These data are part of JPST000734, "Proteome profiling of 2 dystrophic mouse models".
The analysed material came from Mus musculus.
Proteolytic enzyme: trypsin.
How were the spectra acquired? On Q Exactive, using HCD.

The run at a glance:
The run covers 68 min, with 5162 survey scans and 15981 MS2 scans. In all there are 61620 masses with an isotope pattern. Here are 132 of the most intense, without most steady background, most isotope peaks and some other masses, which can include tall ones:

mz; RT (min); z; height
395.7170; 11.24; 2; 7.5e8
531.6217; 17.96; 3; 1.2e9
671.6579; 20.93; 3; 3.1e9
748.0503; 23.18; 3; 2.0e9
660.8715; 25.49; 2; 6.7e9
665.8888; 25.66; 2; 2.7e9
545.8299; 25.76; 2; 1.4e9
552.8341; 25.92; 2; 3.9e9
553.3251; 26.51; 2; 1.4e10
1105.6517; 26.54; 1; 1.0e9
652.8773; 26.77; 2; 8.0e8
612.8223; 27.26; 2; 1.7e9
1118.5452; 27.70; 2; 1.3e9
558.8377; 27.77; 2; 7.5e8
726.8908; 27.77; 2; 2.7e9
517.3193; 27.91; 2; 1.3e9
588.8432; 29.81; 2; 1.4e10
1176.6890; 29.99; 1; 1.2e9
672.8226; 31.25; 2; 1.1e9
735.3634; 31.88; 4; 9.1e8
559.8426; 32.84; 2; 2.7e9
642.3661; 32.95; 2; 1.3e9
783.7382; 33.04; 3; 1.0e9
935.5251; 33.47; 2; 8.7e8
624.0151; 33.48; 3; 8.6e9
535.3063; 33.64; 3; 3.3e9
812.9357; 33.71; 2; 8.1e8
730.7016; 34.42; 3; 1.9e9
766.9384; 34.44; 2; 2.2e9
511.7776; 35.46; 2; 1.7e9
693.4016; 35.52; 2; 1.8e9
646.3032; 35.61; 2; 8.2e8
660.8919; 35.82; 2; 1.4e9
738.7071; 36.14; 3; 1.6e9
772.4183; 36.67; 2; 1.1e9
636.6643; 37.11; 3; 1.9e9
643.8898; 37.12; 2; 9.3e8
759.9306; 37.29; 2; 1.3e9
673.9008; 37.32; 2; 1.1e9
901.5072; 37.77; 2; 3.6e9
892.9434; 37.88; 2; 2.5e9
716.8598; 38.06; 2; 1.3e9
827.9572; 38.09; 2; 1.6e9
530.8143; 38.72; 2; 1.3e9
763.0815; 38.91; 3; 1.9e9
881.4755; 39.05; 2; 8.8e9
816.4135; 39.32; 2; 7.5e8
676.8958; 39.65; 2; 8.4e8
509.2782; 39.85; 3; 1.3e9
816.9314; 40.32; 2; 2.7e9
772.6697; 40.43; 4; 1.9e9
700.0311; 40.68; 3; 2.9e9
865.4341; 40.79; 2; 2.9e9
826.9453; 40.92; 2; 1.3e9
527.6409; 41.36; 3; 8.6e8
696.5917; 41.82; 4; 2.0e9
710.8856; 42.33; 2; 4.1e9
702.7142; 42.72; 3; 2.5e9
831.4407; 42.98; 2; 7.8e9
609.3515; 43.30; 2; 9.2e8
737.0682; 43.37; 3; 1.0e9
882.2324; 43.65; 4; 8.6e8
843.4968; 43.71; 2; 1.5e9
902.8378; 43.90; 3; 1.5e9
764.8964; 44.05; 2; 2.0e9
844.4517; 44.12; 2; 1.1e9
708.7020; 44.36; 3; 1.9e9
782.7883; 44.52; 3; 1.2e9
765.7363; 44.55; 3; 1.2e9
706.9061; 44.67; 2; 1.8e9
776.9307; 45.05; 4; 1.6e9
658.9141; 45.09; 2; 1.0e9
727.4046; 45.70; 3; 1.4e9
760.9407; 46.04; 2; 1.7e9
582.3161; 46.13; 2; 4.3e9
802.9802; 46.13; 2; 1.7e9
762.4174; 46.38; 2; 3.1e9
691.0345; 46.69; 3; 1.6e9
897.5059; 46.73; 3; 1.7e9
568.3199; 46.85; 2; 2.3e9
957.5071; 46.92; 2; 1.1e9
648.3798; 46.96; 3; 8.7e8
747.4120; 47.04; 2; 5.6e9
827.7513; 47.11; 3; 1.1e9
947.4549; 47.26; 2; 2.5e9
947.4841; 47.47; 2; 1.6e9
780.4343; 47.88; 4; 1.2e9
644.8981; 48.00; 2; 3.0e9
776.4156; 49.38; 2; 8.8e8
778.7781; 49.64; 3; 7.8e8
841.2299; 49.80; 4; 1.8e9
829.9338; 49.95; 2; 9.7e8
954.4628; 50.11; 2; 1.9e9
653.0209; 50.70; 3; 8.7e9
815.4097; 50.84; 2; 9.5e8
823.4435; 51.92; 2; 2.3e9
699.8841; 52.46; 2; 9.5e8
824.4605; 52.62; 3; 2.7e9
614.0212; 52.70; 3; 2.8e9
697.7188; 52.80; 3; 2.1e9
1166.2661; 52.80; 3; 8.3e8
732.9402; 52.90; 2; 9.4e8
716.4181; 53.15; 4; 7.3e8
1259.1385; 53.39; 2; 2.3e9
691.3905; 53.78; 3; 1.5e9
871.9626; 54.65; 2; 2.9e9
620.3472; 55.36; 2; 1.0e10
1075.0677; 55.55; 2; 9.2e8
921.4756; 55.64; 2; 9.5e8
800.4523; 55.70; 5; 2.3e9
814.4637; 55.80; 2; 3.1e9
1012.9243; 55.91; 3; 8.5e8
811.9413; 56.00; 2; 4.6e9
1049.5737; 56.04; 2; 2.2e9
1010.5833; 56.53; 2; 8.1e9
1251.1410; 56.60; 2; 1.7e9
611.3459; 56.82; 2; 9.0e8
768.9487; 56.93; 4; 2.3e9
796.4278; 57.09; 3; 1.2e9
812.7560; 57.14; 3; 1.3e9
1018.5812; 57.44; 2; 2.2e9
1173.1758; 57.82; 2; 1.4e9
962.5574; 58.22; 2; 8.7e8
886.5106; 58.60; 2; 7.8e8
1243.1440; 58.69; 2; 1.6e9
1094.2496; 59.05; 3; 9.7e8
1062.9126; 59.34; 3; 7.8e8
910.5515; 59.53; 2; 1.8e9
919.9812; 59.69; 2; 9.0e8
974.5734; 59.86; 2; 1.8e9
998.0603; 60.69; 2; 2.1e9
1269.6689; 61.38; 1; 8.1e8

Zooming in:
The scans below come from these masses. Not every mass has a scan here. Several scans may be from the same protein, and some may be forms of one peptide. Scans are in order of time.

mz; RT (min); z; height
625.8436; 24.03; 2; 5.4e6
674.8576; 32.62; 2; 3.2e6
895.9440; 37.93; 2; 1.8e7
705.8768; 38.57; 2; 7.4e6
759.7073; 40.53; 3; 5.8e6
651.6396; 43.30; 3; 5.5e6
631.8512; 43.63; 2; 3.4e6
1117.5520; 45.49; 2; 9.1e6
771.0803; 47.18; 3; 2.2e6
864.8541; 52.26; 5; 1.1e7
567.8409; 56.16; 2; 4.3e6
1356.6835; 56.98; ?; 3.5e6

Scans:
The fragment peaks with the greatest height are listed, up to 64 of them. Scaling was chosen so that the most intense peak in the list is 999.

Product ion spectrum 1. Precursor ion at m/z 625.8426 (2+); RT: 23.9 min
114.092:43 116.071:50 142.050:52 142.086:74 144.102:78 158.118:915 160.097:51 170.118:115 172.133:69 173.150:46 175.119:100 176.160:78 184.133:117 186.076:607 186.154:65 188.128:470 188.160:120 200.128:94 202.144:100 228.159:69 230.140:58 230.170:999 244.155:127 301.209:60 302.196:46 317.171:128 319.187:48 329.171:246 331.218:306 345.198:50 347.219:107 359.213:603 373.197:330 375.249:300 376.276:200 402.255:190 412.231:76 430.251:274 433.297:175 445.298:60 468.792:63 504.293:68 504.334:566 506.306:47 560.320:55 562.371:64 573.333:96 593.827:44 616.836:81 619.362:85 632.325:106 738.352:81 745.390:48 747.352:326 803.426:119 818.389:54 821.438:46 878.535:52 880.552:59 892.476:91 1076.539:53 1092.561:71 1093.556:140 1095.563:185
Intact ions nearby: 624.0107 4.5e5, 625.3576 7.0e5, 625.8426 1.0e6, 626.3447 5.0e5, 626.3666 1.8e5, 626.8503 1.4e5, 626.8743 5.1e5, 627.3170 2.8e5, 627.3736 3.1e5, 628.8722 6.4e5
Assignment: [TMT6plex]-EAW[Oxidation]DAGK[TMT6plex]
Confidence: 0.90
Source protein: Acetyl-CoA acetyltransferase, mitochondrial (Acat1, Q8QZT1)
Fragment ions: {"intact tag": 230.170, "a1": 331.218, "b1": 359.213, "y1": 376.276, "a2": 402.255, "b2": 430.251, "y2": 433.297, "y3": 504.334, "precursor-H2O^2": 616.836, "y4": 619.362, "b3": 632.325, "b4": 747.352, "y5-H2O": 803.426, "b5": 818.389, "y5": 821.438, "y6": 892.476}

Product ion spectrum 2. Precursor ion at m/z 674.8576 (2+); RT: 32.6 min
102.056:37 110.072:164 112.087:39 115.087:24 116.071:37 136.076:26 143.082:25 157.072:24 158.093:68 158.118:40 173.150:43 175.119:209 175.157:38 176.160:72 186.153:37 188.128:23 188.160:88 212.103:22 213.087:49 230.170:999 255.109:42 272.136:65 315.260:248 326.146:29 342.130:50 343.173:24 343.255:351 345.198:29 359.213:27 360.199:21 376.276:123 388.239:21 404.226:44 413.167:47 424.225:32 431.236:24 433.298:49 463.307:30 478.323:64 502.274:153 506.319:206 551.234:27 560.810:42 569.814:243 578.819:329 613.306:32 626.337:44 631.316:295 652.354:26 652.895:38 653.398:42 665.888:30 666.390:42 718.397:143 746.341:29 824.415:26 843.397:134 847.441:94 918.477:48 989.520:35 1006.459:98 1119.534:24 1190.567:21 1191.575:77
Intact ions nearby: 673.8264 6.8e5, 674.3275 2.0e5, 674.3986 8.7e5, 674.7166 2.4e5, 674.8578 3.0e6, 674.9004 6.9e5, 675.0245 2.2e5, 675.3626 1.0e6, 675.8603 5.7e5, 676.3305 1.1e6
Assignment: [TMT6plex]-IYPDEAAANR
Confidence: 0.99
Source protein: AMP deaminase 1 (Ampd1, Q3V1D3)
Fragment ions: {"immonium E": 102.056, "immonium R-NH3": 112.087, "internal AA-CO": 115.087, "immonium Y": 136.076, "internal AA": 143.082, "y1-NH3": 158.093, "y1": 175.119, "internal PD": 213.087, "intact tag": 230.170, "y2-NH3": 272.136, "a1": 315.260, "internal PDE": 342.130, "y3-NH3": 343.173, "b1": 343.255, "y3": 360.199, "internal PDEA": 413.167, "y4": 431.236, "a2": 478.323, "y5": 502.274, "b2": 506.319, "y6-H2O": 613.306, "y6": 631.316, "b4": 718.397, "y7": 746.341, "y8": 843.397, "b5": 847.441, "b6": 918.477, "b7": 989.520, "y9": 1006.459}

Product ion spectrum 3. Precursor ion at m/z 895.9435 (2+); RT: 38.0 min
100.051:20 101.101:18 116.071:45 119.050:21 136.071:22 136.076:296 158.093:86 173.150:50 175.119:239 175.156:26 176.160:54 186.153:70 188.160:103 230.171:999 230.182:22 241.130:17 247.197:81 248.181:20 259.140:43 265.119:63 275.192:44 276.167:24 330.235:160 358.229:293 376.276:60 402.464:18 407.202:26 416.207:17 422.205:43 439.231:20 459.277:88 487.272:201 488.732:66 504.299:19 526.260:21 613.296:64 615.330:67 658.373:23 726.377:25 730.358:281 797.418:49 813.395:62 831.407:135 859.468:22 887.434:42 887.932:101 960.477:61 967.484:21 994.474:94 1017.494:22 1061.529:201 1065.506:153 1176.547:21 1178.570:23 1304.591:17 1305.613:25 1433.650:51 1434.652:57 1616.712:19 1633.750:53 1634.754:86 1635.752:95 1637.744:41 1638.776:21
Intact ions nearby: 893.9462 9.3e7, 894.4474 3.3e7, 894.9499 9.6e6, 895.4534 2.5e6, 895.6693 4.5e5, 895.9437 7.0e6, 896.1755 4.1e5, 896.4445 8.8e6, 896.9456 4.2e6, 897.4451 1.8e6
Assignment: [TMT6plex]-QEQDTYALSSYTR
Confidence: 0.99
Source protein: Acetyl-CoA acetyltransferase, mitochondrial (Acat1, Q8QZT1)
Fragment ions: {"immonium Y": 136.076, "y1-NH3": 158.093, "y1": 175.119, "intact tag": 230.171, "y2-NH3": 259.140, "internal TY": 265.119, "y2": 276.167, "a1": 330.235, "b1": 358.229, "y3-NH3": 422.205, "y3": 439.231, "a2": 459.277, "b2": 487.272, "y4": 526.260, "y5": 613.296, "b3": 615.330, "y6": 726.377, "b4": 730.358, "y7": 797.418, "b5-H2O": 813.395, "b5": 831.407, "precursor-NH3^2": 887.434, "y8": 960.477, "b6": 994.474, "y9": 1061.529, "b7": 1065.506, "y10": 1176.547, "y12": 1433.650, "y12 isotope": 1434.652}

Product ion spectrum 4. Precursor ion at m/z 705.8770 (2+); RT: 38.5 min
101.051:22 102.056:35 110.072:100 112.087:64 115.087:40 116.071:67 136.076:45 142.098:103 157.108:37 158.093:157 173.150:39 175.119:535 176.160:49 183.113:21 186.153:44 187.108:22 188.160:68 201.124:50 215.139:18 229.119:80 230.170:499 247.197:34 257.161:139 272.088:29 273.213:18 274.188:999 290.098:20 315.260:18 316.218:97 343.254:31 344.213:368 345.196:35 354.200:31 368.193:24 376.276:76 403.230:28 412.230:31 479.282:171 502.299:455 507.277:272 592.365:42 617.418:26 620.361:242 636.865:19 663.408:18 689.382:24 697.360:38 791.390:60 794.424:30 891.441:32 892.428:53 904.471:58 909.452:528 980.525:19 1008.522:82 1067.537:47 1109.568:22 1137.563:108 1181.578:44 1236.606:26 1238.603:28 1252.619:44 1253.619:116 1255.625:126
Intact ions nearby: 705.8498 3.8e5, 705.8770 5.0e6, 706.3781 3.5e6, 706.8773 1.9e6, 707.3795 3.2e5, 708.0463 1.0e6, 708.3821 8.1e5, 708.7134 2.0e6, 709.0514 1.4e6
Assignment: [TMT6plex]-NYLSSDVEVR
Confidence: 0.99
Source protein: Glycerol-3-phosphate dehydrogenase, mitochondrial (Gpd2, Q64521)
Fragment ions: {"immonium E": 102.056, "immonium R-NH3": 112.087, "immonium Y": 136.076, "y1-H2O": 157.108, "y1-NH3": 158.093, "y1": 175.119, "internal LS-H2O": 183.113, "internal LS": 201.124, "internal VE": 229.119, "intact tag": 230.170, "y2-NH3": 257.161, "internal SSD-H2O": 272.088, "y2": 274.188, "internal SSD": 290.098, "a1": 316.218, "b1": 344.213, "y3": 403.230, "a2": 479.282, "y4": 502.299, "b2": 507.277, "a3": 592.365, "b3": 620.361, "b4-H2O": 689.382, "precursor-NH3^2": 697.360, "y7": 791.390, "b5": 794.424, "b6-H2O": 891.441, "b6-NH3": 892.428, "y8": 904.471, "b6": 909.452, "a7": 980.525, "b7": 1008.522, "y9": 1067.537, "a8": 1109.568, "b8": 1137.563}

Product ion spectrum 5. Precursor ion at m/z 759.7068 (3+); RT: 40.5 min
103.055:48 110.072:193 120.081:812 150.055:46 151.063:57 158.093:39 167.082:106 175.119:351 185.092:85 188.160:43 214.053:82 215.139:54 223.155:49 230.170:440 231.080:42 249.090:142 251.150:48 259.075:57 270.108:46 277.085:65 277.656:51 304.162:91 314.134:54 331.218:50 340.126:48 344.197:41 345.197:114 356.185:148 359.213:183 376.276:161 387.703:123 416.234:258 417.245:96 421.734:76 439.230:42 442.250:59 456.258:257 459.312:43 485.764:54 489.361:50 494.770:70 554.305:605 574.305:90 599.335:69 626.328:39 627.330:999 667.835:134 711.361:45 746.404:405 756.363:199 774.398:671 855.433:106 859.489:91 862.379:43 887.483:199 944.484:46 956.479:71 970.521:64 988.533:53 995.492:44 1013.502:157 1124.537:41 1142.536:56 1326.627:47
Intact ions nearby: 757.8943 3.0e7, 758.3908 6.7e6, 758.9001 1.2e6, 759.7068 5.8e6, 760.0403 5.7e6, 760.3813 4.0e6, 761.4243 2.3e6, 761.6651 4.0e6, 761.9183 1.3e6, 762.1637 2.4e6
Assignment: [TMT6plex]-EGPNFITM[Oxidation]EGTVSDHIER
Confidence: 0.99
Source protein: Phosphorylase b kinase regulatory subunit beta (Phkb, Q7TSH2)
Fragment ions: {"immonium H": 110.072, "immonium F": 120.081, "y1-NH3": 158.093, "y1": 175.119, "internal IT": 215.139, "internal HI-CO": 223.155, "intact tag": 230.170, "internal TM[Oxidation]-H2O": 231.080, "internal TM[Oxidation]": 249.090, "internal HI": 251.150, "internal M[Oxidation]E-H2O": 259.075, "internal M[Oxidation]E": 277.085, "y4^2": 277.656, "y2": 304.162, "a1": 331.218, "internal SDH": 340.126, "b1": 359.213, "b2": 416.234, "y3": 417.245, "y4": 554.305, "a4": 599.335, "b4": 627.330, "a5": 746.404, "y6": 756.363, "b5": 774.398, "y7": 855.433, "a6": 859.489, "b6": 887.483, "y8": 956.479, "b7-H2O": 970.521, "b7": 988.533, "y9-H2O": 995.492, "y9": 1013.502, "y10-H2O": 1124.537, "y10": 1142.536, "y12-CH4SO": 1326.627}

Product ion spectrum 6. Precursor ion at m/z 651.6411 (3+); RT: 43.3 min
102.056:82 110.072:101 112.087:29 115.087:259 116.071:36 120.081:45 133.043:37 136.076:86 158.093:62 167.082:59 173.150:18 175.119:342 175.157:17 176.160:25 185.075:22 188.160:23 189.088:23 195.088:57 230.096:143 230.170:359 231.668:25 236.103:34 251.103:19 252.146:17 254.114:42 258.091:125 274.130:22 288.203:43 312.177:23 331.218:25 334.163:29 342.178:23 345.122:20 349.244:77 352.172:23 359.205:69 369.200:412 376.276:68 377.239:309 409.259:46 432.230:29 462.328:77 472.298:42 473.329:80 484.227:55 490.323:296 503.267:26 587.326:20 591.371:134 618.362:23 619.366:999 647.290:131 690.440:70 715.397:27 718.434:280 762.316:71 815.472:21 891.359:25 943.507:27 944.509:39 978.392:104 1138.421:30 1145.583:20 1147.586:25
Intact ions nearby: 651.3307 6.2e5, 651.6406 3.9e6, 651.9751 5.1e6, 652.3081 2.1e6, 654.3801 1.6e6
Assignment: [TMT6plex]-FIEVPC[Carbamidomethyl]SEDYDGHR
Confidence: 0.99
Source protein: 2-oxoglutarate and iron-dependent oxygenase domain-containing protein 3 (Ogfod3, Q9D136)
Fragment ions: {"immonium E": 102.056, "immonium H": 110.072, "immonium R-NH3": 112.087, "immonium F": 120.081, "immonium C(cam)": 133.043, "immonium Y": 136.076, "y1-NH3": 158.093, "y1": 175.119, "internal GH": 195.088, "internal PC[Carbamidomethyl]-CO": 230.096, "intact tag": 230.170, "internal PC[Carbamidomethyl]": 258.091, "y2": 312.177, "internal PC[Carbamidomethyl]S": 345.122, "a1": 349.244, "y3-NH3": 352.172, "y3": 369.200, "b1": 377.239, "a2": 462.328, "y4": 484.227, "b2": 490.323, "a3": 591.371, "b3": 619.366, "y5": 647.290, "a4": 690.440, "b4": 718.434, "y6": 762.316, "y7": 891.359, "y8": 978.392, "y9": 1138.421}

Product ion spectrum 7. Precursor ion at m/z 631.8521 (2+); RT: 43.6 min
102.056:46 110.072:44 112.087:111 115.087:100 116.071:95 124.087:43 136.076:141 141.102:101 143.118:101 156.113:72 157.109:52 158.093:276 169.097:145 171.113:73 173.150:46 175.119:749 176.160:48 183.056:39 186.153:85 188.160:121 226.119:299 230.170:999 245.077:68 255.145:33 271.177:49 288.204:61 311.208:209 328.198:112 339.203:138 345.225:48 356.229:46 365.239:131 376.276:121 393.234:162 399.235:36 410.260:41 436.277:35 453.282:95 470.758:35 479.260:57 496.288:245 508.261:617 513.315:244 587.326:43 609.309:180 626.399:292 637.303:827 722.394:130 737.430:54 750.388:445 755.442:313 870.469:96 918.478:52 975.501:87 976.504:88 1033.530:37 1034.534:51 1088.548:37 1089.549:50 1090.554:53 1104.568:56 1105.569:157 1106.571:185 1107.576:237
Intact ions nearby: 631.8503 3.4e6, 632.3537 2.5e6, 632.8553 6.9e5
Assignment: [TMT6plex]-YDEIPAGLR
Confidence: 0.99
Source protein: Elongation factor G, mitochondrial (Gfm1, Q8K0D5)
Fragment ions: {"immonium E": 102.056, "immonium R-NH3": 112.087, "immonium Y": 136.076, "internal PA-CO": 141.102, "internal GL-CO": 143.118, "y1-H2O": 157.109, "y1-NH3": 158.093, "internal PA": 169.097, "internal GL": 171.113, "y1": 175.119, "internal PAG": 226.119, "intact tag": 230.170, "internal DE": 245.077, "y2-NH3": 271.177, "y2": 288.204, "y3-NH3": 328.198, "internal IPAG": 339.203, "y3": 345.225, "a1": 365.239, "b1": 393.234, "y4-NH3": 399.235, "y5-NH3": 496.288, "b2": 508.261, "y5": 513.315, "a3": 609.309, "y6": 626.399, "b3": 637.303, "a4": 722.394, "y7-H2O": 737.430, "b4": 750.388, "y7": 755.442, "y8": 870.469, "b6": 918.478, "b7": 975.501, "b7 isotope": 976.504}

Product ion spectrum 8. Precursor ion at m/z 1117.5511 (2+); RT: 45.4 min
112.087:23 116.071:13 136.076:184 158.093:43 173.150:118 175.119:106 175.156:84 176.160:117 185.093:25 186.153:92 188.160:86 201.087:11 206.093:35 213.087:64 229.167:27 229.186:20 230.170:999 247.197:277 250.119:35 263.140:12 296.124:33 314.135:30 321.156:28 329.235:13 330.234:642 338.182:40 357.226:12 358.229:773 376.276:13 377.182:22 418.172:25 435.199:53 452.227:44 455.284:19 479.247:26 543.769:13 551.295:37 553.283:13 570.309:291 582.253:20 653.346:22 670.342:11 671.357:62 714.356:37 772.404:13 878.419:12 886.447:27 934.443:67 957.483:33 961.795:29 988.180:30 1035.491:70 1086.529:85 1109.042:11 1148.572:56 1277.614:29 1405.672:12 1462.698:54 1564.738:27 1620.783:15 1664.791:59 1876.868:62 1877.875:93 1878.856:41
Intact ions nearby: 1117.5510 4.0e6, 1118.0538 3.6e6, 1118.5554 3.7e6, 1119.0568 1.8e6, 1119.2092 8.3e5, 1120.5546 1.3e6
Assignment: [TMT6plex]-QPDTTGGAEITGYYVNYR
Confidence: 0.99
Source protein: Myomesin-1 (Myom1, Q62234)
Fragment ions: {"immonium R-NH3": 112.087, "immonium Y": 136.076, "y1-NH3": 158.093, "y1": 175.119, "internal PD-CO": 185.093, "internal AE": 201.087, "internal PD": 213.087, "intact tag": 230.170, "internal YV": 263.140, "internal PDT-H2O": 296.124, "internal PDT": 314.135, "y2-NH3": 321.156, "a1": 330.234, "y2": 338.182, "b1": 358.229, "internal YVN": 377.182, "y3-NH3": 435.199, "y3": 452.227, "b2": 455.284, "y4": 551.295, "b3-NH3": 553.283, "b3": 570.309, "b4-H2O": 653.346, "b4": 671.357, "y5": 714.356, "b5": 772.404, "b7": 886.447, "y7": 934.443, "b8": 957.483, "y8": 1035.491, "b9": 1086.529, "precursor-NH3^2": 1109.042, "y9": 1148.572, "y10": 1277.614, "y12": 1405.672, "y13": 1462.698, "y15": 1664.791, "y17": 1876.868, "y17 isotope": 1877.875}

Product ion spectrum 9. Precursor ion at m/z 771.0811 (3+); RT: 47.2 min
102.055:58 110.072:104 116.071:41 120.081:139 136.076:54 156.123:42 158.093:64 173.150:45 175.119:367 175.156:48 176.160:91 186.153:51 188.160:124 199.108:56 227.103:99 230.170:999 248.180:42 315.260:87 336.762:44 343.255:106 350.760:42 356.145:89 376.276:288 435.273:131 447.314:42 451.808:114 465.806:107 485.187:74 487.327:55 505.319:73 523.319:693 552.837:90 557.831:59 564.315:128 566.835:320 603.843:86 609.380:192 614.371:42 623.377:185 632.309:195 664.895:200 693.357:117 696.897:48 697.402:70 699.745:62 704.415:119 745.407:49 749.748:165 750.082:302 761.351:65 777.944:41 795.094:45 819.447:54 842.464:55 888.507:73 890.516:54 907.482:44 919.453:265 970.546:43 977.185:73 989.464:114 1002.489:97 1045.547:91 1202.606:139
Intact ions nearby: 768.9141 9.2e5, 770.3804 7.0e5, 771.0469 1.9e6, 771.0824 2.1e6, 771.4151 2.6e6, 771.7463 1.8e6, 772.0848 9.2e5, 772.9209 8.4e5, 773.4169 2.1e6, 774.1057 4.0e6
Assignment: [TMT6plex]-LK[TMT6plex]TEDSLM[Oxidation]PEEEFLR
Confidence: 0.99
Source protein: Splicing factor 3A subunit 1 (Sf3a1, Q8K4Z5)
Fragment ions: {"immonium E": 102.055, "immonium F": 120.081, "y1-NH3": 158.093, "y1": 175.119, "intact tag": 230.170, "a1": 315.260, "b1": 343.255, "b2^2": 350.760, "internal PEE": 356.145, "y3": 435.273, "b4^2": 465.806, "internal PEEE": 485.187, "b5^2": 523.319, "b6-H2O^2": 557.831, "y4": 564.315, "b6^2": 566.835, "b7-H2O^2": 614.371, "b7^2": 623.377, "y5": 693.357, "b8^2": 696.897, "b8^2 isotope": 697.402, "precursor-CH4SO^3": 749.748, "precursor-CH4SO^3 isotope": 750.082, "y7": 919.453, "y8-CH4SO": 1002.489, "y10-CH4SO": 1202.606}

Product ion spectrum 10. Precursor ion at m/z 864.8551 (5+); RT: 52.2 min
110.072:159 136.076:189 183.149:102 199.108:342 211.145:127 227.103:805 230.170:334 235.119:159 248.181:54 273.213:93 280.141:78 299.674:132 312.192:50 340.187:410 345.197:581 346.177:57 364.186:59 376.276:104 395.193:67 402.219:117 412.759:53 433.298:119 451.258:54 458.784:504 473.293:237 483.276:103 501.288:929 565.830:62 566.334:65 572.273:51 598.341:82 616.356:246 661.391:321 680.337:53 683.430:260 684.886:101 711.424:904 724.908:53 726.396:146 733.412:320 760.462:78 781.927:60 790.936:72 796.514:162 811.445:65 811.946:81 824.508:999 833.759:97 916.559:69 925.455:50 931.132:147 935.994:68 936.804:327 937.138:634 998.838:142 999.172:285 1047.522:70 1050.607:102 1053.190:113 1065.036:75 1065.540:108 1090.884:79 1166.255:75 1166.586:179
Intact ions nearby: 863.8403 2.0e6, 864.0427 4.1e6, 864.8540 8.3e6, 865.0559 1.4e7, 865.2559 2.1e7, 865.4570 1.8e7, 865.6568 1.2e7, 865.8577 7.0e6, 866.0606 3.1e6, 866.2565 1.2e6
Assignment: [TMT6plex]-N[Deamidated]GVPLLPELYSVPPDRVDEEYQNPHTVDRVPMGK[TMT6plex]
Confidence: 0.99
Source protein: Phosphorylase b kinase regulatory subunit alpha, skeletal muscle isoform (Phka1, P18826)
Fragment ions: {"immonium H": 110.072, "immonium Y": 136.076, "internal PL-CO": 183.149, "internal PE-CO": 199.108, "internal PL": 211.145, "internal PE": 227.103, "intact tag": 230.170, "internal PH": 235.119, "internal LPE": 340.187, "b1": 345.197, "internal LYS-H2O": 346.177, "internal LYS": 364.186, "y1": 376.276, "b2": 402.219, "y2": 433.298, "y6^2": 458.784, "a3": 473.293, "b3-H2O": 483.276, "b3": 501.288, "y8^2": 565.830, "y8^2 isotope": 566.334, "b4": 598.341, "y9^2": 616.356, "y4": 661.391, "internal PPDRVD": 680.337, "a5": 683.430, "y10^2": 684.886, "b5": 711.424, "y11^2": 733.412, "y5": 760.462, "y12-NH3^2": 781.927, "a6": 796.514, "b6": 824.508, "y19^3": 833.759, "y6": 916.559, "y14^2": 935.994, "y22^3": 936.804, "y22^3 isotope": 937.138, "y24^3": 998.838, "y24^3 isotope": 999.172, "b8": 1050.607, "y25^3": 1053.190, "y16^2": 1065.036, "y16^2 isotope": 1065.540, "y26^3": 1090.884, "y28^3": 1166.255, "y28^3 isotope": 1166.586}

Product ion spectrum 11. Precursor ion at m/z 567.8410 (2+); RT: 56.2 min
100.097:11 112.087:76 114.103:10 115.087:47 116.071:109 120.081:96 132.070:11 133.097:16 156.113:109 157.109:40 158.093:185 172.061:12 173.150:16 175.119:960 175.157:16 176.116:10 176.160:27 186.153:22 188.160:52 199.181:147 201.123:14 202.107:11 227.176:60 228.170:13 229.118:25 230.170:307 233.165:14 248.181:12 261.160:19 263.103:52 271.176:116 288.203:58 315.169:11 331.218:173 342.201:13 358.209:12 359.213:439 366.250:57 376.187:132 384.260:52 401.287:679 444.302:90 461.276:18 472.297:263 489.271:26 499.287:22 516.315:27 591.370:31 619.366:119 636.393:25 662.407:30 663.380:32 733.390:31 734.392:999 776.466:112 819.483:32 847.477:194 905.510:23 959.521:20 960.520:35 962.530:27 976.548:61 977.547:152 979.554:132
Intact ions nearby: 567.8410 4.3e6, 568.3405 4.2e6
Assignment: [TMT6plex]-EIFDLIR
Confidence: 0.99
Source protein: Cytosolic iron-sulfur assembly component 2B (Ciao2b, Q9D187)
Fragment ions: {"immonium R-NH3": 112.087, "immonium F": 120.081, "y1-H2O": 157.109, "y1-NH3": 158.093, "y1": 175.119, "internal LI-CO": 199.181, "internal DL-CO": 201.123, "internal LI": 227.176, "internal DL": 229.118, "intact tag": 230.170, "internal IF-CO": 233.165, "internal IF": 261.160, "internal FD": 263.103, "y2-NH3": 271.176, "y2": 288.203, "a1": 331.218, "internal DLI": 342.201, "b1": 359.213, "internal IFD": 376.187, "y3-NH3": 384.260, "y3": 401.287, "a2": 444.302, "b2": 472.297, "internal IFDL": 489.271, "y4-NH3": 499.287, "y4": 516.315, "a3": 591.370, "b3": 619.366, "y5": 663.380, "b4": 734.392, "y6": 776.466, "a5": 819.483, "b5": 847.477}

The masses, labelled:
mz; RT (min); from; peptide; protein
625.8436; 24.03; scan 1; [TMT6plex]-EAW[Oxidation]DAGK[TMT6plex]; Acat1
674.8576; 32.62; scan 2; [TMT6plex]-IYPDEAAANR; Ampd1
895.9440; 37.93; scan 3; [TMT6plex]-QEQDTYALSSYTR; Acat1
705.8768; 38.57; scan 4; [TMT6plex]-NYLSSDVEVR; Gpd2
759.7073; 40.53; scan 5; [TMT6plex]-EGPNFITM[Oxidation]EGTVSDHIER; Phkb
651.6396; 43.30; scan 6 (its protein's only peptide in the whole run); [TMT6plex]-FIEVPC[Carbamidomethyl]SEDYDGHR; Ogfod3 (rests on one peptide)
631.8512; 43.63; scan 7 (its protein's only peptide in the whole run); [TMT6plex]-YDEIPAGLR; Gfm1 (rests on one peptide)
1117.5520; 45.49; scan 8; [TMT6plex]-QPDTTGGAEITGYYVNYR; Myom1
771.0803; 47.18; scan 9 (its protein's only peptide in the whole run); [TMT6plex]-LK[TMT6plex]TEDSLM[Oxidation]PEEEFLR; Sf3a1 (rests on one peptide)
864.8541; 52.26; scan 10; [TMT6plex]-N[Deamidated]GVPLLPELYSVPPDRVDEEYQNPHTVDRVPMGK[TMT6plex]; Phka1
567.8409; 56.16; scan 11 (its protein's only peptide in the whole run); [TMT6plex]-EIFDLIR; Ciao2b (rests on one peptide)
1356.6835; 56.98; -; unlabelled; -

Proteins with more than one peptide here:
- Scans 1 and 3: 2 peptides of Acetyl-CoA acetyltransferase, mitochondrial (Acat1, Q8QZT1). These scans cover residues 206-218 and 221-227 of its 424 residues.